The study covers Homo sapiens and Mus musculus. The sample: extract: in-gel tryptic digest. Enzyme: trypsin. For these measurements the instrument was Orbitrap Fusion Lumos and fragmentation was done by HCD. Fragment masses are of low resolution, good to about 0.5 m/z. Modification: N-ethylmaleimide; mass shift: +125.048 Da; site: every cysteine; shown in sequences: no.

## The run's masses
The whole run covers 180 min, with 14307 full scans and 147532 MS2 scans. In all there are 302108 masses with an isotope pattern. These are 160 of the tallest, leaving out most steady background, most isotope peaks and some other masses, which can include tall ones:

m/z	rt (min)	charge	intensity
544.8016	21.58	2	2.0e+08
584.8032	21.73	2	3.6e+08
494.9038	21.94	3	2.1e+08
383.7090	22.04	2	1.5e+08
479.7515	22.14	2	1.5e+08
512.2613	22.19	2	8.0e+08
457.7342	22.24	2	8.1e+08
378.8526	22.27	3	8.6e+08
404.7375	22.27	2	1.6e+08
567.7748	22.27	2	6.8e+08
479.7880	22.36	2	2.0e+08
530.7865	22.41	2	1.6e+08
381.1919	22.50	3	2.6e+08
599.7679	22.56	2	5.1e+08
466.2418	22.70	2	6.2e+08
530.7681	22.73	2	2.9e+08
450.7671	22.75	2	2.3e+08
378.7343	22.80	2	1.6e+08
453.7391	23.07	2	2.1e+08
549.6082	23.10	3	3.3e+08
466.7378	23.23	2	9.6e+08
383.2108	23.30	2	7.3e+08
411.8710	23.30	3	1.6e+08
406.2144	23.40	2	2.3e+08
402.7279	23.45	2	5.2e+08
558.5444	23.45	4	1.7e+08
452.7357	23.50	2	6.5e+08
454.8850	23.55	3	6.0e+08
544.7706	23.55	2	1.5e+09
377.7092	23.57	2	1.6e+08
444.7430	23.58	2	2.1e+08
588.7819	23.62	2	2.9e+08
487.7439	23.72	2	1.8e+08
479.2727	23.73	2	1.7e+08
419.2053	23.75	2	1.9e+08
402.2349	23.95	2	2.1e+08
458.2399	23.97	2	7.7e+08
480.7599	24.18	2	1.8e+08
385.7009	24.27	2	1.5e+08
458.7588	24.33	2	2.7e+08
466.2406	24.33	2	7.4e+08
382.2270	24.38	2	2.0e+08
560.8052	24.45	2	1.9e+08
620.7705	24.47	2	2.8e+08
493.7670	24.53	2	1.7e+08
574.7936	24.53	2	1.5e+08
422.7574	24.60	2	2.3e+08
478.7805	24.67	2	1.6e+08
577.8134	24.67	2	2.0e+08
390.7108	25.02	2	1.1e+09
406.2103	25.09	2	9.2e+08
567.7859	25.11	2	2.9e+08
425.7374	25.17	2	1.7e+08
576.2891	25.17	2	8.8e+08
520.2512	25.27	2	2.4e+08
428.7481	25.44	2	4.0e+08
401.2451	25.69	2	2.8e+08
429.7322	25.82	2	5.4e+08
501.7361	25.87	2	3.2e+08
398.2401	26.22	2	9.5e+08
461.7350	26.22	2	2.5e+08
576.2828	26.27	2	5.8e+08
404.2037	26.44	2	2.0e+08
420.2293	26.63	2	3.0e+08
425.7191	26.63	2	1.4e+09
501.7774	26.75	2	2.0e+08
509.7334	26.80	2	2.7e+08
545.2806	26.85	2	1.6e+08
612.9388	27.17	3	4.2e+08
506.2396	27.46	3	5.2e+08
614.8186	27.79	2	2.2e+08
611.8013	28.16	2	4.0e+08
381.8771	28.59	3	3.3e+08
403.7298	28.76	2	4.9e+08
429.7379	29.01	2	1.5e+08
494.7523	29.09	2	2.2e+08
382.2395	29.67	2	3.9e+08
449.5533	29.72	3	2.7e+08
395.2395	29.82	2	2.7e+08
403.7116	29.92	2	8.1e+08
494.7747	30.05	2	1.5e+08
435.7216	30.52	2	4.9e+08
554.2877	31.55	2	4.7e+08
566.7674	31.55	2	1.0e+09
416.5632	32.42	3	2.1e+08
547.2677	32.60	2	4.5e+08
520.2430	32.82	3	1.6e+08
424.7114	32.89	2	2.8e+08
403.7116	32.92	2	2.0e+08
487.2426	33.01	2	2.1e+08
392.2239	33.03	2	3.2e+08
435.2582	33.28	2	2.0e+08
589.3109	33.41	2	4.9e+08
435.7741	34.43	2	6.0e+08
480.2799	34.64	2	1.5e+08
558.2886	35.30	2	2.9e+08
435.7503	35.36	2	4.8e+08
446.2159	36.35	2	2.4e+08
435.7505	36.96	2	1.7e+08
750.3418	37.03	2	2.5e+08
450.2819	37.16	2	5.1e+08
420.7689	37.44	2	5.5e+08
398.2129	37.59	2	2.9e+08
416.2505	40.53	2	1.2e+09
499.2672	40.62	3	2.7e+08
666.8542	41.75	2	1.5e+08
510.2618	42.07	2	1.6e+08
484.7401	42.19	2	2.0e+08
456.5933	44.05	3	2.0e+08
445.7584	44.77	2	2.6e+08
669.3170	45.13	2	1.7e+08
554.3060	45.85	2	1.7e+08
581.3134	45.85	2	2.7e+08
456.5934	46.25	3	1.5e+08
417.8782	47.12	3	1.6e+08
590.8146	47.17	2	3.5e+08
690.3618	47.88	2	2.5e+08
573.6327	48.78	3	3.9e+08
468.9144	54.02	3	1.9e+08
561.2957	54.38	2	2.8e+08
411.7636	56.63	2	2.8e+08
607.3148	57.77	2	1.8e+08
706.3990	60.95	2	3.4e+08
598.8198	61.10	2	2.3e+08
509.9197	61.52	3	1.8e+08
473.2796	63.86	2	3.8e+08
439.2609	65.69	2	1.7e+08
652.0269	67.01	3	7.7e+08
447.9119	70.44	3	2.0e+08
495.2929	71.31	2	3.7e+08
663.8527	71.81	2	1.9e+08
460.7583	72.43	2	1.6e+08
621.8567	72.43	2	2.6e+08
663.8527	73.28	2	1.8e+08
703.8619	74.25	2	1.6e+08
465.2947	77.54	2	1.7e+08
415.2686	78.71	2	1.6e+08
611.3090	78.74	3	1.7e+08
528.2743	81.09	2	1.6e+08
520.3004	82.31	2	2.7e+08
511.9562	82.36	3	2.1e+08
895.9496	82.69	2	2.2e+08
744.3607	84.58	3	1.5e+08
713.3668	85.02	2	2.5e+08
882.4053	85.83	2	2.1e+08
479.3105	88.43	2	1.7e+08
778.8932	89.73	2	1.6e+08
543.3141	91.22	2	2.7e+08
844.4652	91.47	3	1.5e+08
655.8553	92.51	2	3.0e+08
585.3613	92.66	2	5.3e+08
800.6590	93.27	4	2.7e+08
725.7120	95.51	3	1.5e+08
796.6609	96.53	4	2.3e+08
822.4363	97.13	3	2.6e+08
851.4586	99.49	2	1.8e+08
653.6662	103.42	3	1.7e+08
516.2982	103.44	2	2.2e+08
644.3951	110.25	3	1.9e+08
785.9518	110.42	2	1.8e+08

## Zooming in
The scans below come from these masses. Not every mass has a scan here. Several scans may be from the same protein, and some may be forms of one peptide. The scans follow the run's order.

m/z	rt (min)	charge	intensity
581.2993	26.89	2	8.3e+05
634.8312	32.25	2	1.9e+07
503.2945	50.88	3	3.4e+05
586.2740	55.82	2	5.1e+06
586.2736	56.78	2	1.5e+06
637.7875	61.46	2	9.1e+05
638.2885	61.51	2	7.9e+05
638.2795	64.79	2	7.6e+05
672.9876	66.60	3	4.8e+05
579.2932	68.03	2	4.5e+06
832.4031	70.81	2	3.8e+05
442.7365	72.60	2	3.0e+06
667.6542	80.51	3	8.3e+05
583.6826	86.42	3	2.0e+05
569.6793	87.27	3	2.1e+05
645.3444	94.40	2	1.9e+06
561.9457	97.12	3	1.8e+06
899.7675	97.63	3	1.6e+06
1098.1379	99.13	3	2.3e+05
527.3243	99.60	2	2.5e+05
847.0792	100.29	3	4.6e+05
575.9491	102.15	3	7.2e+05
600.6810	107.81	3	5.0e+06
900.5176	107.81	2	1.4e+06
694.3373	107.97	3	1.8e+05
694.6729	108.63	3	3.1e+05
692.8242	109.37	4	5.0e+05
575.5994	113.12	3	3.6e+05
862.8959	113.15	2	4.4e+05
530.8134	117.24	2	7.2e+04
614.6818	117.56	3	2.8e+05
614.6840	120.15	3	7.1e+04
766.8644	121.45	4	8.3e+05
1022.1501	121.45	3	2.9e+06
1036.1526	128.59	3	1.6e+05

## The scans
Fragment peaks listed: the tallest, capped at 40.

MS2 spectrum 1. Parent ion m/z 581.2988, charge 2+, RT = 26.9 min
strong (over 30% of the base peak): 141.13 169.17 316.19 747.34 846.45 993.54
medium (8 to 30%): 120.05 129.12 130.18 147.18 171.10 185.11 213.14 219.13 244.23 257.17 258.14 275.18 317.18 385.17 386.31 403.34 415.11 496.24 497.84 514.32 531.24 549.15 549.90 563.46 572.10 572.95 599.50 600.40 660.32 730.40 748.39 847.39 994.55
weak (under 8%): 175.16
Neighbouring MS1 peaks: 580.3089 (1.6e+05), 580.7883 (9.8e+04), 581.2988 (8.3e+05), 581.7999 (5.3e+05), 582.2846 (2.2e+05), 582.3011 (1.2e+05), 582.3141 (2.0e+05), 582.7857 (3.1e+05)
Peak labels: 147.18 (y1 +K) | 275.18 (y2 +Q) | 403.34 (y3 +Q) | 531.24 (y4 +Q) | 660.32 (y5 +E) | 747.34 (y6 +S) | 846.45 (y7 +V) | 993.54 (y8 +F) | 169.17 (b2 +[Delta:H(2)C(2)]-AA) | 316.19 (b3 +F) | 415.11 (b4 +V) | 129.12 (y1-H2O) | 257.17 (y2-H2O) | 385.17 (y3-H2O) | 386.31 (y3-NH3) | 514.32 (y4-NH3) | 141.13 (a2) | 120.05 (immonium F) | 748.39 (y6 M+1) | 847.39 (y7 M+1) | 994.55 (y8 M+1)
Peptide call: [Delta:H(2)C(2)]-AAFVSEQQQK - highly likely, 85%
Source protein: Integrin alpha-3 (ITGA3, P26006, Homo sapiens)

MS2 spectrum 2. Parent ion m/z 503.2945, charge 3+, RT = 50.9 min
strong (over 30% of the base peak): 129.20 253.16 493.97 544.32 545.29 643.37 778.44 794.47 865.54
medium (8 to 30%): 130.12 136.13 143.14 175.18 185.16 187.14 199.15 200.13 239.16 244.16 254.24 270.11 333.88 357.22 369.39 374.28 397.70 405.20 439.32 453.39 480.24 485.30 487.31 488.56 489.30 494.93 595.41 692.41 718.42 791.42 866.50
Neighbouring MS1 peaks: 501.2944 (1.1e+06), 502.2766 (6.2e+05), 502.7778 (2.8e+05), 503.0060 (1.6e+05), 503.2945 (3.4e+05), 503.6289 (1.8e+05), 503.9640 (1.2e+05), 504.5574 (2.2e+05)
Peak labels: 175.18 (y1 +R) | 374.28 (y3 +AQ) | 487.31 (y4 +L) | 244.16 (y4²⁺) | 544.32 (y5 +G) | 643.37 (y6 +V) | 199.15 (b3²⁺ +[Acetyl]-TRP) | 595.41 (b5 +VV) | 333.88 (b6²⁺ +A) | 369.39 (b7²⁺ +A) | 794.47 (b8 +G) | 397.70 (b8²⁺) | 865.54 (b9 +A) | 357.22 (y3-NH3) | 545.29 (y5 M+1) | 866.50 (b9 M+1)
Peptide call: [Acetyl]-TRPVVAAGAVGLAQR - about even, 45%
Source protein: Medium-chain specific acyl-CoA dehydrogenase, mitochondrial (ACADM, P11310, Homo sapiens), if the peptide is right

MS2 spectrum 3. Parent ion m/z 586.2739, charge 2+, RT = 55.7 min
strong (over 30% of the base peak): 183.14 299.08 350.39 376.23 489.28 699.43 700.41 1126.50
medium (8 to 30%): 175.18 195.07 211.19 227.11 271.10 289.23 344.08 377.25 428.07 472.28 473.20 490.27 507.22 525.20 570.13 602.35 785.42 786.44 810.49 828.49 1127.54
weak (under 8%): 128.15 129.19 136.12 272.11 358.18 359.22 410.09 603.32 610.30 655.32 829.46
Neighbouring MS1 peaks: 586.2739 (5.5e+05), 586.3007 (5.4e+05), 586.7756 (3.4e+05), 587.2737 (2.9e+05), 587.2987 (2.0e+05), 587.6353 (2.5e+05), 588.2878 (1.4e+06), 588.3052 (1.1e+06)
Peak labels: 175.18 (y1 +R) | 289.23 (y2 +N) | 376.23 (y3 +S) | 489.28 (y4 +L) | 602.35 (y5 +I) | 699.43 (y6 +P) | 350.39 (y6²⁺) | 828.49 (y7 +E) | 344.08 (b2 +CD) | 473.20 (b3 +E) | 570.13 (b4 +P) | 271.10 (y2-H2O) | 358.18 (y3-H2O) | 359.22 (y3-NH3) | 810.49 (y7-H2O) | 655.32 (a5) | 472.28 (y4-NH3 or y8²⁺) | 377.25 (y3 M+1) | 490.27 (y4 M+1) | 603.32 (y5 M+1) | 700.41 (y6 M+1) | 829.46 (y7 M+1)
Peptide call: CDEPILSNR - almost certain, 99%
Source protein: Phosphatidylethanolamine-binding protein 1 (PEBP1, P30086, Homo sapiens)

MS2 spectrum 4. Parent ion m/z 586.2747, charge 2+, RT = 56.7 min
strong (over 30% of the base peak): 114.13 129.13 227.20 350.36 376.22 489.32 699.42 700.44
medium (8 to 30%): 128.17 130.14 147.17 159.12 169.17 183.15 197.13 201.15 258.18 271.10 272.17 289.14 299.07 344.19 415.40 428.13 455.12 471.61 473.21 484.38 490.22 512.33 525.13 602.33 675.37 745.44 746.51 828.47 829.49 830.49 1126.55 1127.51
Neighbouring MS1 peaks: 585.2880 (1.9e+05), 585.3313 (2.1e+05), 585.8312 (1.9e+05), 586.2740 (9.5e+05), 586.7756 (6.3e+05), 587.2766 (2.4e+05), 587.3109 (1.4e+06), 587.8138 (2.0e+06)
The same precursor as scan 3. Recurring here: that scan's b3, y2, y3, y4, y5, y6, y6²⁺ and y7.
Peak labels: 289.14 (y2 +NR) | 376.22 (y3 +S) | 489.32 (y4 +L) | 602.33 (y5 +I) | 699.42 (y6 +P) | 350.36 (y6²⁺) | 828.47 (y7 +E) | 344.19 (b2 +CD) | 473.21 (b3 +E) | 271.10 (y2-H2O) | 272.17 (y2-NH3) | 455.12 (b3-H2O) | 201.15 (a1) | 490.22 (y4 M+1) | 700.44 (y6 M+1)
Peptide call: CDEPILSNR - almost certain, 99%
Source protein: Phosphatidylethanolamine-binding protein 1 (PEBP1, P30086, Homo sapiens)

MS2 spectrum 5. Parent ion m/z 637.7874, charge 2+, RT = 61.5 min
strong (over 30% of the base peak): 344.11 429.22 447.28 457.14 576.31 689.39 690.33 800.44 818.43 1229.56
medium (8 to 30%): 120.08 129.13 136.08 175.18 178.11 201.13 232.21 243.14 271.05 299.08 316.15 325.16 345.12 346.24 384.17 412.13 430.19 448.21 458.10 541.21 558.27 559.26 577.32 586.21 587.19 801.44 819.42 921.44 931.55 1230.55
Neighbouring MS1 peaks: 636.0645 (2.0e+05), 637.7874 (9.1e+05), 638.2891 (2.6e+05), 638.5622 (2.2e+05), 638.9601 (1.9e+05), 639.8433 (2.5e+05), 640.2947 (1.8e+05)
Peak labels: 175.18 (y1 +R) | 232.21 (y2 +G) | 346.24 (y3 +N) | 447.28 (y4 +T) | 576.31 (y5 +E) | 689.39 (y6 +L) | 818.43 (y7 +E) | 931.55 (y8 +L) | 344.11 (b2 +CD) | 457.14 (b3 +L) | 586.21 (b4 +E) | 201.13 (a1) | 316.15 (a2) | 429.22 (a3) | 558.27 (a4 or y5-H2O) | 448.21 (y4 M+1) | 458.10 (b3 M+1) | 577.32 (y5 M+1) | 587.19 (b4 M+1) | 690.33 (y6 M+1) | 819.42 (y7 M+1)
Peptide call: CDLELETNGR - almost certain, 99%
Source protein: Protein-glutamine gamma-glutamyltransferase 2 (TGM2, P21980, Homo sapiens)

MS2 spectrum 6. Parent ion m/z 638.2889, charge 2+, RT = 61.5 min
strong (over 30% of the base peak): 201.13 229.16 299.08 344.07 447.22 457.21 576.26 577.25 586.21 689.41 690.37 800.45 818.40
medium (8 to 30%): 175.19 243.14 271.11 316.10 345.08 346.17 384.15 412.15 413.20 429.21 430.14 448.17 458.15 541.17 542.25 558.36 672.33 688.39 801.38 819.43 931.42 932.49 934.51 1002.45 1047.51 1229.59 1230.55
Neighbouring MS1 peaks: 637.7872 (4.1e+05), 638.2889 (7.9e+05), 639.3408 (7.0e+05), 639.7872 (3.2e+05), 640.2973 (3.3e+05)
Peak labels: 175.19 (y1 +R) | 346.17 (y3 +NG) | 447.22 (y4 +T) | 576.26 (y5 +E) | 689.41 (y6 +L) | 818.40 (y7 +E) | 931.42 (y8 +L) | 344.07 (b2 +CD) | 457.21 (b3 +L) | 586.21 (b4 +E) | 672.33 (y6-NH3) | 201.13 (a1) | 316.10 (a2) | 429.21 (a3) | 448.17 (y4 M+1) | 458.15 (b3 M+1) | 577.25 (y5 M+1) | 690.37 (y6 M+1) | 819.43 (y7 M+1)
Peptide call: CDLELETNGR as its M+1 isotope - almost certain, 99%
Source protein: Protein-glutamine gamma-glutamyltransferase 2 (TGM2, P21980, Homo sapiens)

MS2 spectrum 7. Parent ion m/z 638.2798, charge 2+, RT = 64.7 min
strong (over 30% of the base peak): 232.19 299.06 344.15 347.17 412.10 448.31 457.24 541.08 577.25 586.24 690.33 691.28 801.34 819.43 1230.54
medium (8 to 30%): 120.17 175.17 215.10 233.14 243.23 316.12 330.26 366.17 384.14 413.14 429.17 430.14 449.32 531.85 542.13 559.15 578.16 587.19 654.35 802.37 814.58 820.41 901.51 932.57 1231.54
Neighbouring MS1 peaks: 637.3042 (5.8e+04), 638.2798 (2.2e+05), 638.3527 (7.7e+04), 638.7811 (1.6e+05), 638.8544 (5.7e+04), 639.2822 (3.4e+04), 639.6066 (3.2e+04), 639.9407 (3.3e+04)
Compared with scan 5, the neutral mass is about 0.98 Da heavier. Shared peaks include that scan's b2, b3, b4, y1 and y2.
Peak labels: 175.17 (y1 +R) | 232.19 (y2 +G) | 347.17 (y3 +N[Deamidated]) | 448.31 (y4 +T) | 577.25 (y5 +E) | 690.33 (y6 +L) | 819.43 (y7 +E) | 932.57 (y8 +L) | 344.15 (b2 +CD) | 457.24 (b3 +L) | 586.24 (b4 +E) | 215.10 (y2-NH3) | 330.26 (y3-NH3) | 316.12 (a2) | 429.17 (a3) | 449.32 (y4 M+1) | 578.16 (y5 M+1) | 587.19 (b4 M+1) | 691.28 (y6 M+1) | 820.41 (y7 M+1)
Peptide call: CDLELETN[Deamidated]GR - almost certain, 99%
Source protein: Protein-glutamine gamma-glutamyltransferase 2 (TGM2, P21980, Homo sapiens)

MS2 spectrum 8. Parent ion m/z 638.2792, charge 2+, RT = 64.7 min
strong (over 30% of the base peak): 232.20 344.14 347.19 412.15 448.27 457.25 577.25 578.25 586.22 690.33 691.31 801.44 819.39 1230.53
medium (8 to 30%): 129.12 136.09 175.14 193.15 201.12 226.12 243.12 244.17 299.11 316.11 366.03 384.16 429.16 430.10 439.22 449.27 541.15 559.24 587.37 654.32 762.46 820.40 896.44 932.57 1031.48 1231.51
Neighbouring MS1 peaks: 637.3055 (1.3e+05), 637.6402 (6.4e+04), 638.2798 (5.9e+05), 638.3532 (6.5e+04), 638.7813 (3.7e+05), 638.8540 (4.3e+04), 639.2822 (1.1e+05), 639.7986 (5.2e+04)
Same precursor as scan 7 and at about the same time. Shared peaks include that scan's y1, y2, y3, y4, y5, y6, y7 and y8.
Peak labels: 175.14 (y1 +R) | 232.20 (y2 +G) | 347.19 (y3 +N[Deamidated]) | 448.27 (y4 +T) | 577.25 (y5 +E) | 690.33 (y6 +L) | 819.39 (y7 +E) | 932.57 (y8 +L) | 344.14 (b2 +CD) | 457.25 (b3 +L) | 586.22 (b4 +E) | 559.24 (y5-H2O) | 439.22 (b3-H2O) | 201.12 (a1) | 316.11 (a2) | 429.16 (a3) | 449.27 (y4 M+1) | 578.25 (y5 M+1) | 587.37 (b4 M+1) | 691.31 (y6 M+1) | 820.40 (y7 M+1)
Peptide call: CDLELETN[Deamidated]GR - almost certain, 99%
Source protein: Protein-glutamine gamma-glutamyltransferase 2 (TGM2, P21980, Homo sapiens)

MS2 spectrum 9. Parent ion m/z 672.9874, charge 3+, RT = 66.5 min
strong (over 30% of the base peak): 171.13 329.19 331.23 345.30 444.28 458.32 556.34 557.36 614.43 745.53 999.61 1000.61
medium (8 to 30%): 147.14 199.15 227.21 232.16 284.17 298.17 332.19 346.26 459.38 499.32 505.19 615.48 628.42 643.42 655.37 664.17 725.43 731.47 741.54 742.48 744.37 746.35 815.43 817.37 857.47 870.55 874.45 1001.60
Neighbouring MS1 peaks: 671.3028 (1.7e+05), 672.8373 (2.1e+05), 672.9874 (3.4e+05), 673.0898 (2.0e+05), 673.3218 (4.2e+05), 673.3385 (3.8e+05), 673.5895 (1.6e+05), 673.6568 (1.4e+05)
Peak labels: 232.16 (y2 +GR) | 345.30 (y3 +L) | 458.32 (y4 +L) | 557.36 (y5 +V) | 614.43 (y6 +G) | 742.48 (y7 +Q) | 857.47 (y8 +D) | 199.15 (b2 +VV) | 725.43 (y7-NH3) | 171.13 (a2) | 459.38 (y4 M+1) | 615.48 (y6 M+1)
Peptide call: VVSGM[Oxidation]VNCNDDQGVLLGR - highly likely, 90%
Source protein: Protein-glutamine gamma-glutamyltransferase 2 (TGM2, P21980, Homo sapiens)

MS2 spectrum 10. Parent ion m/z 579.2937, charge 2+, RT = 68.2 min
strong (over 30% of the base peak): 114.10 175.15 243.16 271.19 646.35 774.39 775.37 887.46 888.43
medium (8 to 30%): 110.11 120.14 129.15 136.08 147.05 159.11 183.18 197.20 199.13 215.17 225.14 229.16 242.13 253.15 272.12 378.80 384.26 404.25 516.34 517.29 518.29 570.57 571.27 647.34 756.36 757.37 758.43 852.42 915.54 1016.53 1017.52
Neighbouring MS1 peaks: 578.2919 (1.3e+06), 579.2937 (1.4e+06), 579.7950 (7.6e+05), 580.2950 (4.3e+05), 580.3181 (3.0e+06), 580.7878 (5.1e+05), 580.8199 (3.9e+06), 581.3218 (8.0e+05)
Peak labels: no assignments
Peptide call: none found

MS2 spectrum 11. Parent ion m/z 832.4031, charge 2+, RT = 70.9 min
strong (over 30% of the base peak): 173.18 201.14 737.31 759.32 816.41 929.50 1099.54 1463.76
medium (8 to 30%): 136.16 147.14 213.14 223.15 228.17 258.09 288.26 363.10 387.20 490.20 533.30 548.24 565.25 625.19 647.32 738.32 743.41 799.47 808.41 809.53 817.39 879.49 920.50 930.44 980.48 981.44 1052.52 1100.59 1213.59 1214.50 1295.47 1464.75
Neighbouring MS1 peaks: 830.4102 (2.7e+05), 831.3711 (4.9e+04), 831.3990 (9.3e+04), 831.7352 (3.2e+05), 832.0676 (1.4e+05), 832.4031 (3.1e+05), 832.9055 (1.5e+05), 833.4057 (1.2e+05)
Peak labels: 147.14 (y1 +K) | 533.30 (y4 +CGT) | 759.32 (y6 +PE) | 816.41 (y7 +G) | 929.50 (y8 +L) | 1099.54 (y10 +GI) | 1213.59 (y11 +N) | 1463.76 (y13 +SY) | 201.14 (b2 +TV) | 288.26 (b3 +S) | 565.25 (b5 +YN) | 548.24 (b5-NH3) | 173.18 (a2) | 136.16 (immonium Y) | 817.39 (y7 M+1) | 930.44 (y8 M+1) | 1100.59 (y10 M+1) | 1214.50 (y11 M+1) | 1464.75 (y13 M+1)
Peptide call: TVSYNGILGPECGTK - almost certain, 99%
Source protein: Protein-glutamine gamma-glutamyltransferase 2 (TGM2, P21980, Homo sapiens)

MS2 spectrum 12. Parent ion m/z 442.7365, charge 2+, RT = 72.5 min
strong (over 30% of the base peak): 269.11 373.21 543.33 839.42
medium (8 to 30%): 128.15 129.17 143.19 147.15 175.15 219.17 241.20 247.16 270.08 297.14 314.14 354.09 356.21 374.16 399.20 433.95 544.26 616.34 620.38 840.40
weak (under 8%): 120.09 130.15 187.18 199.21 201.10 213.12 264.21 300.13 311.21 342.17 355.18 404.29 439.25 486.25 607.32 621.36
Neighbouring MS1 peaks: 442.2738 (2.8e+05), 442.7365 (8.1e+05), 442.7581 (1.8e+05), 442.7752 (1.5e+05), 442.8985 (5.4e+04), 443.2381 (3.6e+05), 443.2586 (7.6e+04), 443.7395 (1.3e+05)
Peak labels: 175.15 (y1 +R) | 373.21 (y3 +PT) | 486.25 (y4 +I) | 543.33 (y5 +G) | 342.17 (b2 +CL) | 399.20 (b3 +G) | 356.21 (y3-NH3) | 201.10 (a1) | 314.14 (a2) | 433.95 (precursor-H2O²⁺) | 374.16 (y3 M+1) | 544.26 (y5 M+1)
Peptide call: CLGIPTR - highly likely, 95%
Source protein: Protein-glutamine gamma-glutamyltransferase 2 (TGM2, P21980, Homo sapiens) (or a close relative)

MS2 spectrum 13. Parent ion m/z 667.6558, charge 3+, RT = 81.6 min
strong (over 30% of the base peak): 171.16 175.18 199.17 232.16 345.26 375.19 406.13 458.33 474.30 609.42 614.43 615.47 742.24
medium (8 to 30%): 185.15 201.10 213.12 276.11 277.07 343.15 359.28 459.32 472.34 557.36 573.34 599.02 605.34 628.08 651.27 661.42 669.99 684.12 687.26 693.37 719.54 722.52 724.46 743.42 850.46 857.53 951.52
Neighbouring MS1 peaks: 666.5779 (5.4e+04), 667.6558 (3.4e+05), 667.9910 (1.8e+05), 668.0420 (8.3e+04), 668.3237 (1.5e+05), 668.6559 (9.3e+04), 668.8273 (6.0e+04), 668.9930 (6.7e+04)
Against scan 9, this peptide measures about 15.99 Da lighter. Recurring here: that scan's b2, y2, y3, y4, y5, y6 and y8.
Peak labels: 175.18 (y1 +R) | 232.16 (y2 +G) | 345.26 (y3 +L) | 458.33 (y4 +L) | 557.36 (y5 +V) | 614.43 (y6 +G) | 857.53 (y8 +DQ) | 951.52 (y17²⁺) | 199.17 (b2 +VV) | 343.15 (b4 +SG) | 474.30 (b5 +M) | 573.34 (b6 +V) | 687.26 (b7 +N) | 724.46 (y7-H2O) | 171.16 (a2) | 459.32 (y4 M+1) | 615.47 (y6 M+1)
Peptide call: VVSGMVNCNDDQGVLLGR - almost certain, 99%
Source protein: Protein-glutamine gamma-glutamyltransferase 2 (TGM2, P21980, Homo sapiens)

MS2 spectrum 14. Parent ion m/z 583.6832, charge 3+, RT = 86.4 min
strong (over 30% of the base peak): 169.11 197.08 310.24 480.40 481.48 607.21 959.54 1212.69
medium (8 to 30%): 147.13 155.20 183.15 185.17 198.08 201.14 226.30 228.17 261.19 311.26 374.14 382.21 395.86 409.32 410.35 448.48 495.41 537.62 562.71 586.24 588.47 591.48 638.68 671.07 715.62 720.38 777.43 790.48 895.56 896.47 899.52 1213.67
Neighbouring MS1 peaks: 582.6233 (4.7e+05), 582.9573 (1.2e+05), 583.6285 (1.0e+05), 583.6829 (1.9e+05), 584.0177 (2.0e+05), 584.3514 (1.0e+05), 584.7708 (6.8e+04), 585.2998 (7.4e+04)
Peak labels: 147.13 (y1 +K) | 261.19 (y2 +N) | 374.14 (y3 +L) | 959.54 (y8) | 480.40 (y8²⁺) | 1212.69 (y11 +PGV) | 607.21 (y11²⁺) | 671.07 (y12²⁺ +K) | 720.38 (y13²⁺ +V) | 777.43 (y14²⁺ +I) | 197.08 (b2 +[Delta:H(2)C(2)]-VA) | 310.24 (b3 +I) | 409.32 (b4 +V) | 790.48 (b8) | 395.86 (b8²⁺) | 169.11 (a2) | 1213.67 (y11 M+1)
Peptide call: [Delta:H(2)C(2)]-VAIVKPGVPM[Oxidation]EIVLNK - highly likely, 85%
Source protein: Hypoxia up-regulated protein 1 (HYOU1, Q9Y4L1, Homo sapiens)

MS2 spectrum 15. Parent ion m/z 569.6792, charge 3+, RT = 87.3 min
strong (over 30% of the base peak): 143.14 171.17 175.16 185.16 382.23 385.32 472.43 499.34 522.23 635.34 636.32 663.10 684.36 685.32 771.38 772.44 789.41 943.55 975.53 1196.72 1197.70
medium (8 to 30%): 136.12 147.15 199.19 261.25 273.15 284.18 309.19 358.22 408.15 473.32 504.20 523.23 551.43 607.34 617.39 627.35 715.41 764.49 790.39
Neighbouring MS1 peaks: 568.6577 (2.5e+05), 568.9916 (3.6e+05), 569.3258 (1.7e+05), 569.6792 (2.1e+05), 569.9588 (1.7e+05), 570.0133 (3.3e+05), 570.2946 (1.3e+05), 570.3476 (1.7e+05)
Peak labels: 147.15 (y1 +K) | 261.25 (y2 +N) | 715.41 (y6) | 358.22 (y6²⁺) | 943.55 (y8 +PM) | 472.43 (y8²⁺) | 522.23 (y9²⁺ +V) | 1196.72 (y11 +PG) | 663.10 (y12²⁺ +K) | 171.17 (b2 +VA) | 284.18 (b3 +I) | 764.49 (b8) | 143.14 (a2) | 1197.70 (y11 M+1)
Peptide call: VAIVKPGVPMEIVLNK - almost certain, 99%
Source protein: Hypoxia up-regulated protein 1 (HYOU1, Q9Y4L1, Homo sapiens)

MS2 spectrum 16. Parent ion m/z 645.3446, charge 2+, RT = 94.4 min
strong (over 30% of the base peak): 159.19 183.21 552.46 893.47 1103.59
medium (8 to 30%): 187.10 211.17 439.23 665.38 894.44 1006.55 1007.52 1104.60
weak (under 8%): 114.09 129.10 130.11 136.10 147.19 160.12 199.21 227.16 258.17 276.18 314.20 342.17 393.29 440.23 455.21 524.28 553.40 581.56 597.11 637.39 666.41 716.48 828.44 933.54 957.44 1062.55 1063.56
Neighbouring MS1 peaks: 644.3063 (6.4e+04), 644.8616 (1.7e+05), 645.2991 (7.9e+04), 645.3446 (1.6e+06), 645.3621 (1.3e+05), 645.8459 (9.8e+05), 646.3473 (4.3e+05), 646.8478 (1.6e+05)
Peak labels: 147.19 (y1 +K) | 276.18 (y2 +E) | 439.23 (y3 +Y) | 665.38 (y5 +IL) | 893.47 (y6 +C) | 1006.55 (y7 +L) | 1103.59 (y8 +P) | 187.10 (b2 +SV) | 129.10 (y1-H2O) | 258.17 (y2-H2O) | 159.19 (a2) | 552.46 (y4 or y8²⁺) | 136.10 (immonium Y) | 440.23 (y3 M+1) | 666.41 (y5 M+1) | 894.44 (y6 M+1) | 1007.52 (y7 M+1) | 1104.60 (y8 M+1)
Peptide call: SVPLCILYEK - almost certain, 99%
Source protein: Protein-glutamine gamma-glutamyltransferase 2 (TGM2, P21980, Homo sapiens)

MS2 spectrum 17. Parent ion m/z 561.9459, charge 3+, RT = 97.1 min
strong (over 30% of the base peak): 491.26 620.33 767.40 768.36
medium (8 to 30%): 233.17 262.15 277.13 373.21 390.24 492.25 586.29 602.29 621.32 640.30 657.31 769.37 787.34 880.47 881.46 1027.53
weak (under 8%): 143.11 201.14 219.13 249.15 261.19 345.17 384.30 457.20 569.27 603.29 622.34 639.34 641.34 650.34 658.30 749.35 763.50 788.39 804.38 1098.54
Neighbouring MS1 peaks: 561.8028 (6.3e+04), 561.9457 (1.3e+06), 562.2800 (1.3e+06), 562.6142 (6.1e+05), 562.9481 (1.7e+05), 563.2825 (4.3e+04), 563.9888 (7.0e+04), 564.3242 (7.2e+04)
Peak labels: 262.15 (y2 +DK) | 390.24 (y3 +Q) | 491.26 (y4 +T) | 620.33 (y5 +E) | 767.40 (y6 +F) | 384.30 (y6²⁺) | 880.47 (y7 +I) | 1027.53 (y8 +F) | 1098.54 (y9 +A) | 143.11 (b2 +AA) | 457.20 (b5 +NSL) | 586.29 (b6 +E) | 657.31 (b7 +A) | 804.38 (b8 +F) | 373.21 (y3-NH3) | 602.29 (y5-H2O) | 749.35 (y6-H2O) | 569.27 (b6-NH3) | 640.30 (b7-NH3) | 787.34 (b8-NH3) | 492.25 (y4 M+1) | 621.32 (y5 M+1) | 641.34 (b7-NH3 M+1) | 658.30 (b7 M+1) | 768.36 (y6 M+1) | 788.39 (b8-NH3 M+1) | 881.46 (y7 M+1)
Peptide call: AANSLEAFIFETQDK - almost certain, 99%
Source protein: Hypoxia up-regulated protein 1 (HYOU1, Q9Y4L1, Homo sapiens)

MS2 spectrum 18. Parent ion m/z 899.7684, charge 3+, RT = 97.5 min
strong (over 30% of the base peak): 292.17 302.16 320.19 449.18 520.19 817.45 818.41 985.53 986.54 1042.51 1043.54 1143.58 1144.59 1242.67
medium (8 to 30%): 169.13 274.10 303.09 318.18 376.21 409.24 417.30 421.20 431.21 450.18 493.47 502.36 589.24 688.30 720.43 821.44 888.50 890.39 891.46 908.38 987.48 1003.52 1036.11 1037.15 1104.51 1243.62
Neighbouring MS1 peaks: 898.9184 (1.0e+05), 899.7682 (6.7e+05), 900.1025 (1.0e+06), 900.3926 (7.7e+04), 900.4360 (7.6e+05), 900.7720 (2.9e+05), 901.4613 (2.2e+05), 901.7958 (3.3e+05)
Peak labels: 376.21 (y4) | 720.43 (y7 +SQE) | 817.45 (y8 +P) | 409.24 (y8²⁺) | 888.50 (y9 +A) | 985.53 (y10 +P) | 493.47 (y10²⁺) | 1042.51 (y11 +G) | 1143.58 (y12 +T) | 1242.67 (y13 +V) | 320.19 (b2 +[Acetyl]-NY) | 449.18 (b3 +E) | 520.19 (b4 +A) | 821.44 (b7 +SVD) | 908.38 (b8 +S) | 302.16 (b2-H2O) | 431.21 (b3-H2O) | 589.24 (b5-H2O) | 688.30 (b6-H2O) | 890.39 (b8-H2O) | 1003.52 (b9-H2O) | 1104.51 (b10-H2O) | 292.17 (a2) | 421.20 (a3) | 450.18 (b3 M+1) | 818.41 (y8 M+1) | 986.54 (y10 M+1) | 1043.54 (y11 M+1) | 1144.59 (y12 M+1) | 1243.62 (y13 M+1)
Peptide call: [Acetyl]-NYEASVDSLTFSVVTGPAPSQEAGTK - more likely than not, 75%
Source protein: Protein-glutamine gamma-glutamyltransferase 2 (TGM2, P21980, Homo sapiens), if the peptide is right

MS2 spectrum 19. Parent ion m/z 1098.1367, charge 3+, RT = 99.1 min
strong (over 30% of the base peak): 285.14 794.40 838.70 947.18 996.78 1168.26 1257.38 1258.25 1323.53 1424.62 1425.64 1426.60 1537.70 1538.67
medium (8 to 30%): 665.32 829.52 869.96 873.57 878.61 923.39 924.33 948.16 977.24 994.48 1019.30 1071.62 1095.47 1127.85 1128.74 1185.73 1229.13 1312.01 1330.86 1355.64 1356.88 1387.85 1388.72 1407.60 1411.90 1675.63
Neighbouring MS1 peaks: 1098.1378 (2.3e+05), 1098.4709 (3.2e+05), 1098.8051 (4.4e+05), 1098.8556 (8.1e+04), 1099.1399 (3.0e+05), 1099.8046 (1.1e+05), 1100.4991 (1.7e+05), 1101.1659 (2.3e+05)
Peak labels: 665.32 (y4) | 794.40 (y5 +E) | 923.39 (y6 +E) | 994.48 (y7 +A) | 1095.47 (y8 +T) | 1323.53 (y10 +NN) | 1424.62 (y11 +T) | 1537.70 (y12 +I) | 873.57 (y14²⁺ +AH) | 947.18 (y15²⁺ +F) | 996.78 (y16²⁺ +V) | 1127.85 (y18²⁺ +FD) | 1257.38 (y21²⁺ +GSD) | 838.70 (y21³⁺) | 1330.86 (y22²⁺ +M[Oxidation]) | 1387.85 (y23²⁺ +N) | 285.14 (b3 +VGQ) | 878.61 (b16²⁺) | 1185.73 (b22²⁺) | 1407.60 (y11-NH3) | 1425.64 (y11 M+1) | 1538.67 (y12 M+1)
Peptide call: VGQSM[Oxidation]NM[Oxidation]GSDFDVFAHITNNTAEEYVCR - almost certain, 99%
Source protein: Protein-glutamine gamma-glutamyltransferase 2 (TGM2, P21980, Homo sapiens)

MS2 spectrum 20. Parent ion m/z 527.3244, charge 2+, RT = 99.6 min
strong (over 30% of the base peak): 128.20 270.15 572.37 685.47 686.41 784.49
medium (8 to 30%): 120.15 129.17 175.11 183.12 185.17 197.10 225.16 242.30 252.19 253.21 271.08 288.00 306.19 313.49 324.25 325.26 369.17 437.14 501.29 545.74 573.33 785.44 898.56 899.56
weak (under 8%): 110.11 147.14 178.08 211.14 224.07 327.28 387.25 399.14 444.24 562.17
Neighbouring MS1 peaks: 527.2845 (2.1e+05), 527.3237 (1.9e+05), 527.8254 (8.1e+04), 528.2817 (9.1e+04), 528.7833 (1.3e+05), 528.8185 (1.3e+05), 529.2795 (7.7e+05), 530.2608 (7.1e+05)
Peak labels: no assignments
Peptide call: unknown

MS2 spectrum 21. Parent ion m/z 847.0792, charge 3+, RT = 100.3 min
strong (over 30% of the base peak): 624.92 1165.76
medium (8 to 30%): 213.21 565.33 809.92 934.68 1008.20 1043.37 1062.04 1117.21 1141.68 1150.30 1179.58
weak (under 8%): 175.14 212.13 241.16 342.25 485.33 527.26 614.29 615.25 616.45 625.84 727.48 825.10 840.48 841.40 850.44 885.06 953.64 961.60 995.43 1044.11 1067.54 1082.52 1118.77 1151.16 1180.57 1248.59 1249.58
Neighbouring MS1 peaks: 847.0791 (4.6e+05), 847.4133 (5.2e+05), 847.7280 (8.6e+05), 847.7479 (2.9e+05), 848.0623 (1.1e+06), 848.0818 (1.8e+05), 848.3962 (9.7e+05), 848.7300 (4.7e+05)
Peak labels: 175.14 (y1 +R) | 485.33 (y3 +YF) | 614.29 (y4 +E) | 727.48 (y5 +I) | 840.48 (y6 +L) | 953.64 (y7 +L) | 1067.54 (y8 +N) | 825.10 (y13²⁺) | 1150.30 (y19²⁺) | 241.16 (b2 +[Acetyl]-VV) | 342.25 (b3 +T) | 850.44 (b15²⁺) | 213.21 (a2) | 615.25 (y4 M+1) | 841.40 (y6 M+1)
Peptide call: [Acetyl]-VVTNYNSAHDQNSNLLIEYFR - highly likely, 85%
Source protein: Protein-glutamine gamma-glutamyltransferase 2 (TGM2, P21980, Homo sapiens)

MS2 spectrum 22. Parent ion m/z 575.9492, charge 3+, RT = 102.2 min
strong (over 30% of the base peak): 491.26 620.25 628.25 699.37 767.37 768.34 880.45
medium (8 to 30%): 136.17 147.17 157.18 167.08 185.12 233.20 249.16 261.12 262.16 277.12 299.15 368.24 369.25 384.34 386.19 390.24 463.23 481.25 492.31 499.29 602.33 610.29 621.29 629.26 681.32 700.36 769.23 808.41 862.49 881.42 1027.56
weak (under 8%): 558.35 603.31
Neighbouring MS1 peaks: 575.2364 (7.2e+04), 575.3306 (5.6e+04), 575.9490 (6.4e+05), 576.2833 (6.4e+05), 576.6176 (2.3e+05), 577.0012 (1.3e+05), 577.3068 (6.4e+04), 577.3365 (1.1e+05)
Against scan 17, the neutral mass is about 42.01 Da heavier. The peaks in common include that scan's y2, y3, y4, y5, y6, y6²⁺, y7 and y8. Shifted by that mass: that scan's b2 to 185.12, b5 to 499.29, b6 to 628.25, b7 to 699.37.
Peak labels: 147.17 (y1 +K) | 262.16 (y2 +D) | 390.24 (y3 +Q) | 491.26 (y4 +T) | 620.25 (y5 +E) | 767.37 (y6 +F) | 384.34 (y6²⁺) | 880.45 (y7 +I) | 1027.56 (y8 +F) | 185.12 (b2 +[Acetyl]-AA) | 299.15 (b3 +N) | 386.19 (b4 +S) | 499.29 (b5 +L) | 628.25 (b6 +E) | 699.37 (b7 +A) | 602.33 (y5-H2O) | 862.49 (y7-H2O) | 167.08 (b2-H2O) | 368.24 (b4-H2O) | 481.25 (b5-H2O) | 610.29 (b6-H2O) | 681.32 (b7-H2O) | 157.18 (a2) | 369.25 (b4-H2O M+1) | 492.31 (y4 M+1) | 621.29 (y5 M+1) | 629.26 (b6 M+1) | 700.36 (b7 M+1) | 768.34 (y6 M+1) | 881.42 (y7 M+1)
Peptide call: [Acetyl]-AANSLEAFIFETQDK - highly likely, 90%
Source protein: Hypoxia up-regulated protein 1 (HYOU1, Q9Y4L1, Homo sapiens)

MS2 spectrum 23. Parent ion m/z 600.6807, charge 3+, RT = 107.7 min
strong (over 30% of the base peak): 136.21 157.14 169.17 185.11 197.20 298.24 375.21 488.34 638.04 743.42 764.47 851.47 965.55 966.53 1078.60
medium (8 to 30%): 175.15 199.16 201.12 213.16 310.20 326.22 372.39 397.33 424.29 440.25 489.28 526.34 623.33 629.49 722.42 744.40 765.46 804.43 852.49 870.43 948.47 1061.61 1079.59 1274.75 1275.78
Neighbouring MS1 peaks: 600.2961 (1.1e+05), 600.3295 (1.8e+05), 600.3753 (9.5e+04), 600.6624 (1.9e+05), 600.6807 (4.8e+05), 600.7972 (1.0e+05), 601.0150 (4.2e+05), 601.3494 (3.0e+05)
Peak labels: 175.15 (y1 +R) | 375.21 (y3 +AE) | 488.34 (y4 +L) | 764.47 (y6 +YL) | 851.47 (y7 +S) | 965.55 (y8 +N) | 1078.60 (y9 +I) | 1274.75 (y11 +PV) | 638.04 (y11²⁺) | 185.11 (b2 +AL) | 298.24 (b3 +L) | 397.33 (b4 +V) | 199.16 (b4²⁺) | 526.34 (b5 +E) | 623.33 (b6 +P) | 722.42 (b7 +V) | 948.47 (y8-NH3) | 1061.61 (y9-NH3) | 804.43 (b15-H2O²⁺) | 157.14 (a2 or y1-H2O) | 136.21 (immonium Y) | 489.28 (y4 M+1) | 765.46 (y6 M+1) | 852.49 (y7 M+1) | 966.53 (y8 M+1) | 1079.59 (y9 M+1) | 1275.78 (y11 M+1)
Peptide call: ALLVEPVINSYLLAER - almost certain, 99%
Source protein: Protein-glutamine gamma-glutamyltransferase 2 (TGM2, P21980, Homo sapiens)

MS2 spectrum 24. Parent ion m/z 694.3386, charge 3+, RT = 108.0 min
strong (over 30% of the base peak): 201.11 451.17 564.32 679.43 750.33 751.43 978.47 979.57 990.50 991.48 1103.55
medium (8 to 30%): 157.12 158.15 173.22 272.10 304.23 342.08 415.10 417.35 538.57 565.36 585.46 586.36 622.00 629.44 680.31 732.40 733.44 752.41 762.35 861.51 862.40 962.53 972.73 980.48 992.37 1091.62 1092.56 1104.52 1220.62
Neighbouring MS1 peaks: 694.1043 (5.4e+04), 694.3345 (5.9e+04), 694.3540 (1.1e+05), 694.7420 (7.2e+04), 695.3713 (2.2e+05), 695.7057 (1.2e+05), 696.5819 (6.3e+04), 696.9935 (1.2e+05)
Peak labels: 304.23 (y2 +ER) | 451.17 (y3 +F) | 564.32 (y4 +L) | 679.43 (y5 +D) | 750.33 (y6 +A) | 978.47 (y7 +C) | 1091.62 (y8 +L) | 1220.62 (y9 +E) | 201.11 (b2 +VT) | 585.46 (b5 +RVE) | 732.40 (b6 +F) | 861.51 (b7 +E) | 990.50 (b8 +E) | 1103.55 (b9 +L) | 157.12 (y1-H2O) | 173.22 (a2) | 565.36 (y4 M+1) | 586.36 (b5 M+1) | 680.31 (y5 M+1) | 862.40 (b7 M+1) | 979.57 (y7 M+1) | 1092.56 (y8 M+1) | 1104.52 (b9 M+1)
Peptide call: VTRVEFEELCADLFER - almost certain, 99%
Source protein: Hypoxia up-regulated protein 1 (HYOU1, Q9Y4L1, Homo sapiens)

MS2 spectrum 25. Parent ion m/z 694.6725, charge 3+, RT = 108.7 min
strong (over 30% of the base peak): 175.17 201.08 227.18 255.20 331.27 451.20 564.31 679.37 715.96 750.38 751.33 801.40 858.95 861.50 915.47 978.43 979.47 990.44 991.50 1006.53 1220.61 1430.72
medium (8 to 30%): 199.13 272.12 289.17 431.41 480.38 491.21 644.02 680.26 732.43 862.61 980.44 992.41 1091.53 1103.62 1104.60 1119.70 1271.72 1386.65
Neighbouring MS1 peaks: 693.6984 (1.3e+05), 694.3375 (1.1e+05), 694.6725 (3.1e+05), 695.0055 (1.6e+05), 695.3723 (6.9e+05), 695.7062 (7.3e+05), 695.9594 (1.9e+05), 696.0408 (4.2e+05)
Peak labels: 175.17 (y1 +R) | 451.20 (y3 +FE) | 564.31 (y4 +L) | 679.37 (y5 +D) | 750.38 (y6 +A) | 978.43 (y7 +C) | 1091.53 (y8 +L) | 1220.61 (y9 +E) | 201.08 (b2 +VT) | 732.43 (b6) | 861.50 (b7 +E) | 431.41 (b7²⁺) | 990.44 (b8 +E) | 1103.62 (b9 +L) | 680.26 (y5 M+1) | 862.61 (b7 M+1) | 979.47 (y7 M+1)
Peptide call: VTRVEFEELCADLFER as its M+1 isotope - almost certain, 99%
Source protein: Hypoxia up-regulated protein 1 (HYOU1, Q9Y4L1, Homo sapiens)

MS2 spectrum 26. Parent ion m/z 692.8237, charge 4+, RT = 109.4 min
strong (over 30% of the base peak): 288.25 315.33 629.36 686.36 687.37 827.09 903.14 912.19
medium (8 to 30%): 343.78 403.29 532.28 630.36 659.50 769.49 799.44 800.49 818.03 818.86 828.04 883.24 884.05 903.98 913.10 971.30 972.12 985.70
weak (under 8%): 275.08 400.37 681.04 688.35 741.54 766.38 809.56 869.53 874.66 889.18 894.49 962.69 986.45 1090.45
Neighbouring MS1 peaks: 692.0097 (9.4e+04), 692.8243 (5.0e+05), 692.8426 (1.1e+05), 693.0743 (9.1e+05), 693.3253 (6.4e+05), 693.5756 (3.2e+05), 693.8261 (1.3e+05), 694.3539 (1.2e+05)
Peak labels: 288.25 (y2 +LR) | 403.29 (y3 +D) | 532.28 (y4 +E) | 629.36 (y5 +P) | 315.33 (y5²⁺) | 686.36 (y6 +G) | 343.78 (y6²⁺) | 799.44 (y7 +L) | 400.37 (y7²⁺) | 1090.45 (b8) | 659.50 (b10²⁺ +IN) | 769.49 (b12²⁺ +YG) | 827.09 (b13²⁺ +D) | 883.24 (b14²⁺ +L) | 912.19 (b15²⁺ +G) | 985.70 (b16²⁺ +F) | 275.08 (b2-H2O) | 818.03 (b13-H2O²⁺) | 903.14 (b15-H2O²⁺) | 630.36 (y5 M+1) | 687.37 (y6 M+1) | 800.49 (y7 M+1)
Peptide call: [Acetyl]-YSHDFNFHINYGDLGFLGPEDLR - more likely than not, 80%
Source protein: Hypoxia up-regulated protein 1 (HYOU1, Q9Y4L1, Homo sapiens), if the peptide is right

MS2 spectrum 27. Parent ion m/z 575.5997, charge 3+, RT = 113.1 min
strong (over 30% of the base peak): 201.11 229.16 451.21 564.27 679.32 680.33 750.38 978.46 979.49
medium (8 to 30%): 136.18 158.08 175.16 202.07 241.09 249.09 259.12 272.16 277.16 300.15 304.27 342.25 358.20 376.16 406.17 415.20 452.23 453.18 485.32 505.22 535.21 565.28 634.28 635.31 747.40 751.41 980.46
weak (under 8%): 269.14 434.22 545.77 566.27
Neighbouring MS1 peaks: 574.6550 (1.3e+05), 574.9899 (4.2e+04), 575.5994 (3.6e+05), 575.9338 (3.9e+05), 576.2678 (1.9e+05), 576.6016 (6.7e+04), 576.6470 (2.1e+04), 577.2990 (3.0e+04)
Compared with scan 24, the neutral mass is about 356.22 Da lighter. The peaks in common include scan 24's y2, y3, y4, y5, y6 and y7. Shifted by that mass: scan 24's b5 to 229.16 (b2 here), b6 to 376.16 (b3 here), b7 to 505.22 (b4 here), b8 to 634.28 (b5 here), b9 to 747.40 (b6 here).
Peak labels: 175.16 (y1 +R) | 304.27 (y2 +E) | 451.21 (y3 +F) | 564.27 (y4 +L) | 679.32 (y5 +D) | 750.38 (y6 +A) | 978.46 (y7 +C) | 229.16 (b2 +VE) | 376.16 (b3 +F) | 505.22 (b4 +E) | 634.28 (b5 +E) | 747.40 (b6 +L) | 158.08 (y1-NH3) | 434.22 (y3-NH3) | 358.20 (b3-H2O) | 201.11 (a2) | 452.23 (y3 M+1) | 565.28 (y4 M+1) | 635.31 (b5 M+1) | 680.33 (y5 M+1) | 751.41 (y6 M+1) | 979.49 (y7 M+1)
Peptide call: VEFEELCADLFER - almost certain, 99%
Source protein: Hypoxia up-regulated protein 1 (HYOU1, Q9Y4L1, Homo sapiens)

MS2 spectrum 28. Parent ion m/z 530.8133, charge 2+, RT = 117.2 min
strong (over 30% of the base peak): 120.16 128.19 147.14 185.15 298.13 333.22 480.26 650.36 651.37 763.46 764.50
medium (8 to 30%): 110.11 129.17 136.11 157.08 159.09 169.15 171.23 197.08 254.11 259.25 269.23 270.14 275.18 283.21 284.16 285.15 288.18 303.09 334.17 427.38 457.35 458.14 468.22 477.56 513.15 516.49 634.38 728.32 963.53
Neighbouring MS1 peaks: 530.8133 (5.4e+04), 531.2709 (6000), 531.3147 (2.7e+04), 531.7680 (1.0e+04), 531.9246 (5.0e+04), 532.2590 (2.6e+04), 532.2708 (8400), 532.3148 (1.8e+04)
Peak labels: 147.14 (y1 +K) | 333.22 (y2 +W) | 480.26 (y3 +F) | 650.36 (y5 +GI) | 763.46 (y6 +L) | 128.19 (b1 +[Delta:H(2)C(2)]-T) | 185.15 (b2 +G) | 298.13 (b3 +L) | 468.22 (b5 +LG) | 728.32 (b7 +IF) | 157.08 (a2) | 120.16 (immonium F) | 159.09 (immonium W) | 764.50 (y6 M+1)
Peptide call: [Delta:H(2)C(2)]-TGLLGIFWK - highly likely, 85%
Source protein: Protein kish-A (TMEM167A, Q8TBQ9, Homo sapiens)

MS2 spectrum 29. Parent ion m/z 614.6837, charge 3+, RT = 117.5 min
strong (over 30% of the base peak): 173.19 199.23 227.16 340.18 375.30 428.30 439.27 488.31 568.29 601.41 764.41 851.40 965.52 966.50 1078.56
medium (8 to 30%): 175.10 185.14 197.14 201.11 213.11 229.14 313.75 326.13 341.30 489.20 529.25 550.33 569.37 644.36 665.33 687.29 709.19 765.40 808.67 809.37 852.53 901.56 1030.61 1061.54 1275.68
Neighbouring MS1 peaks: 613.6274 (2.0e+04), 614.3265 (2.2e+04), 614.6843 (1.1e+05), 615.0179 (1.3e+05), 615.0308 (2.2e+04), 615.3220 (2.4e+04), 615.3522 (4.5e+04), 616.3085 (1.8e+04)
Compared with scan 23, this peptide measures about 42.01 Da heavier. The peaks in common include scan 23's y1, y3, y4, y7 and y8. Shifted by that mass: scan 23's b2 to 227.16, b3 to 340.18, b5 to 568.29, b6 to 665.33.
Peak labels: 175.10 (y1 +R) | 375.30 (y3 +AE) | 488.31 (y4 +L) | 601.41 (y5 +L) | 851.40 (y7 +SY) | 965.52 (y8 +N) | 808.67 (y14²⁺) | 227.16 (b2 +[Acetyl]-AL) | 340.18 (b3 +L) | 568.29 (b5 +VE) | 665.33 (b6 +P) | 550.33 (b5-H2O) | 199.23 (a2) | 439.27 (b4 or b8²⁺) | 764.41 (y6 or b7) | 1061.54 (y9-NH3 or b10-NH3) | 1078.56 (y9 or b10) | 489.20 (y4 M+1) | 569.37 (b5 M+1) | 852.53 (y7 M+1) | 966.50 (y8 M+1)
Peptide call: [Acetyl]-ALLVEPVINSYLLAER - highly likely, 85%
Source protein: Protein-glutamine gamma-glutamyltransferase 2 (TGM2, P21980, Homo sapiens)

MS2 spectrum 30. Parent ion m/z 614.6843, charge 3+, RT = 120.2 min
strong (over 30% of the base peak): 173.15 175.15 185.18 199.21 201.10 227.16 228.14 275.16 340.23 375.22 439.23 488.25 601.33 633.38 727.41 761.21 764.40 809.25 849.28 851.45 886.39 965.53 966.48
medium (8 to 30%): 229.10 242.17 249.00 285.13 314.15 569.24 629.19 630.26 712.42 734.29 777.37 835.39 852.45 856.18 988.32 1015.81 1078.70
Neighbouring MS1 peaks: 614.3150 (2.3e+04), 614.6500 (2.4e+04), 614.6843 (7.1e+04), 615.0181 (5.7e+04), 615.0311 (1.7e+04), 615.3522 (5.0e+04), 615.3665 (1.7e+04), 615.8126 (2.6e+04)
The same precursor as scan 29, but 3 min later. Recurring here: that scan's b2, b3, y1, y3, y4, y5, y7 and y8.
Peak labels: 175.15 (y1 +R) | 375.22 (y3 +AE) | 488.25 (y4 +L) | 601.33 (y5 +L) | 851.45 (y7 +SY) | 965.53 (y8 +N) | 227.16 (b2 +[Acetyl]-AL) | 340.23 (b3 +L) | 734.29 (b13²⁺) | 856.18 (y15-H2O²⁺) | 199.21 (a2) | 439.23 (b4 or b8²⁺) | 764.40 (y6 or b7) | 1078.70 (b10 or y9) | 852.45 (y7 M+1) | 966.48 (y8 M+1)
Peptide call: [Acetyl]-ALLVEPVINSYLLAER - highly likely, 85%
Source protein: Protein-glutamine gamma-glutamyltransferase 2 (TGM2, P21980, Homo sapiens)

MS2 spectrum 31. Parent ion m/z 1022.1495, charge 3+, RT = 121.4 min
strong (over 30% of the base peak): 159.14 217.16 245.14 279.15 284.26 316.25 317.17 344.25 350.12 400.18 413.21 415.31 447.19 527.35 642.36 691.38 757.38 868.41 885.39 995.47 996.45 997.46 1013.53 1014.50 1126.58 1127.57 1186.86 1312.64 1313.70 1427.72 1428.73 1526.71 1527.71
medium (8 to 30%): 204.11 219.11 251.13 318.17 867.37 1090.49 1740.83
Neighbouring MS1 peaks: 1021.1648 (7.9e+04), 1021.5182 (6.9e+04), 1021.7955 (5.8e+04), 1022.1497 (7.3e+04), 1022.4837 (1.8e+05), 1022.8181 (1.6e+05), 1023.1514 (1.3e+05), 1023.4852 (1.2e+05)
Peak labels: 284.26 (y2 +HK) | 527.35 (y5 +GSV) | 642.36 (y6 +D) | 757.38 (y7 +D) | 885.39 (y8 +Q) | 1013.53 (y9 +Q) | 1126.58 (y10 +I) | 1312.64 (y11 +W) | 1427.72 (y12 +D) | 1526.71 (y13 +V) | 1740.83 (y15 +DV) | 1186.86 (y21²⁺) | 279.15 (b2 +YD) | 350.12 (b3 +A) | 447.19 (b4 +P) | 1090.49 (b19²⁺) | 867.37 (y8-H2O) | 996.45 (y9-NH3) | 251.13 (a2) | 159.14 (immonium W) | 997.46 (y9-NH3 M+1) | 1014.50 (y9 M+1) | 1127.57 (y10 M+1) | 1313.70 (y11 M+1) | 1428.73 (y12 M+1) | 1527.71 (y13 M+1)
Peptide call: YDAPFVFAEVNADVVDWIQQDDGSVHK - almost certain, 99%
Source protein: Protein-glutamine gamma-glutamyltransferase 2 (TGM2, P21980, Homo sapiens)

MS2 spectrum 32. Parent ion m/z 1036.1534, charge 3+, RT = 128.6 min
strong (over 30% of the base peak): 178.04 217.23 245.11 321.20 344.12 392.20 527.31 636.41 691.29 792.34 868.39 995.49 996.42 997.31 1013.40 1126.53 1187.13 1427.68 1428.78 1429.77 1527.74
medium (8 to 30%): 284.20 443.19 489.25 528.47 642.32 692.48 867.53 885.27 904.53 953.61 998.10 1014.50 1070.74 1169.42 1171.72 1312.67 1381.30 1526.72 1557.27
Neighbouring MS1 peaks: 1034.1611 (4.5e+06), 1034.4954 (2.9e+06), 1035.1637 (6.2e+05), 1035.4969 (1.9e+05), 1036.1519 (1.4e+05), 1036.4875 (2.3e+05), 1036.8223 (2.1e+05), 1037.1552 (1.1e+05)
Relative to scan 31, this peptide measures about 42.01 Da heavier. The peaks in common include that scan's y5, y6, y8, y9, y10, y11, y12 and y13. Moved by the same mass: scan 31's b2 to 321.20, b3 to 392.20, b4 to 489.25.
Peak labels: 284.20 (y2 +HK) | 527.31 (y5 +GSV) | 642.32 (y6 +D) | 885.27 (y8 +QD) | 443.19 (y8²⁺) | 1013.40 (y9 +Q) | 1126.53 (y10 +I) | 1312.67 (y11 +W) | 1427.68 (y12 +D) | 1526.72 (y13 +V) | 321.20 (b2 +[Acetyl]-YD) | 392.20 (b3 +A) | 489.25 (b4 +P) | 245.11 (b4²⁺) | 636.41 (b5 +F) | 953.61 (b8 +VFA) | 868.39 (y8-NH3) | 995.49 (y9-H2O) | 178.04 (a1) | 867.53 (y23-H2O³⁺ or y8-H2O) | 996.42 (y9-H2O M+1) | 1014.50 (y9 M+1) | 1428.78 (y12 M+1)
Peptide call: [Acetyl]-YDAPFVFAEVNADVVDWIQQDDGSVHK - highly likely, 90%
Source protein: Protein-glutamine gamma-glutamyltransferase 2 (TGM2, P21980, Homo sapiens)

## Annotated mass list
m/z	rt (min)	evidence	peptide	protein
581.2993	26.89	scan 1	[Delta:H(2)C(2)]-AAFVSEQQQK	ITGA3
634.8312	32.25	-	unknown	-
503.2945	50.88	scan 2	[Acetyl]-TRPVVAAGAVGLAQR (only a guess)	ACADM, if the peptide is right
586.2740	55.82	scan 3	CDEPILSNR	PEBP1
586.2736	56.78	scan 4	CDEPILSNR	PEBP1
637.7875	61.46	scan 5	CDLELETNGR	TGM2
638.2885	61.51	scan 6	CDLELETNGR as its M+1 isotope	TGM2
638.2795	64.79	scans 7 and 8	CDLELETN[Deamidated]GR	TGM2
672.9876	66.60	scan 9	VVSGM[Oxidation]VNCNDDQGVLLGR	TGM2
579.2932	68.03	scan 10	unknown	-
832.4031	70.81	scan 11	TVSYNGILGPECGTK	TGM2
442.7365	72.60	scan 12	CLGIPTR	TGM2 (or a close relative)
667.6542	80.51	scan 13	VVSGMVNCNDDQGVLLGR	TGM2
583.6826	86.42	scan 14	[Delta:H(2)C(2)]-VAIVKPGVPM[Oxidation]EIVLNK	HYOU1
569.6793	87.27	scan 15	VAIVKPGVPMEIVLNK	HYOU1
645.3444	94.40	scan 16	SVPLCILYEK	TGM2
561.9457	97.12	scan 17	AANSLEAFIFETQDK	HYOU1
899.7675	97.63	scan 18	[Acetyl]-NYEASVDSLTFSVVTGPAPSQEAGTK (uncertain)	TGM2, if the peptide is right
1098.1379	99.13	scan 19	VGQSM[Oxidation]NM[Oxidation]GSDFDVFAHITNNTAEEYVCR	TGM2
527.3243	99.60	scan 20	unknown	-
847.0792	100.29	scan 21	[Acetyl]-VVTNYNSAHDQNSNLLIEYFR	TGM2
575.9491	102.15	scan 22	[Acetyl]-AANSLEAFIFETQDK	HYOU1
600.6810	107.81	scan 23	ALLVEPVINSYLLAER	TGM2
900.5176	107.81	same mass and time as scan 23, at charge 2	ALLVEPVINSYLLAER	TGM2
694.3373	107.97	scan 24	VTRVEFEELCADLFER	HYOU1
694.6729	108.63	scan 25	VTRVEFEELCADLFER as its M+1 isotope	HYOU1
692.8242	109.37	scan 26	[Acetyl]-YSHDFNFHINYGDLGFLGPEDLR (uncertain)	HYOU1, if the peptide is right
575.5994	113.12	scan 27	VEFEELCADLFER	HYOU1
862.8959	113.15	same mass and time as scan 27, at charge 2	VEFEELCADLFER	HYOU1
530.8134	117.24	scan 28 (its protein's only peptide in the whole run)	[Delta:H(2)C(2)]-TGLLGIFWK	TMEM167A (rests on one peptide)
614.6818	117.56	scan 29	[Acetyl]-ALLVEPVINSYLLAER	TGM2
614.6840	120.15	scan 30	[Acetyl]-ALLVEPVINSYLLAER	TGM2
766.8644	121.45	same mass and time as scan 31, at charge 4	YDAPFVFAEVNADVVDWIQQDDGSVHK	TGM2
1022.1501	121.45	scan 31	YDAPFVFAEVNADVVDWIQQDDGSVHK	TGM2
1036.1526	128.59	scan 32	[Acetyl]-YDAPFVFAEVNADVVDWIQQDDGSVHK	TGM2

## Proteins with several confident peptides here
- Scans 5, 6, 7, 8, 9, 11, 12, 13, 16, 19, 21, 23, 29, 30, 31 and 32: 9 peptides of Protein-glutamine gamma-glutamyltransferase 2 (TGM2, P21980, Homo sapiens). These scans cover residues 10-19, 223-240, 290-317, 388-414, 479-506, 513-527, 541-550 and 565-580 of its 687 residues. 1 of the peptides could also come from a close relative. Scan 18 may belong here too.
- Scans 14, 15, 17, 22, 24, 25 and 27: 4 peptides of Hypoxia up-regulated protein 1 (HYOU1, Q9Y4L1, Homo sapiens). These scans cover residues 47-62, 343-358 and 739-753 of its 999 residues. Scan 26 may belong here too.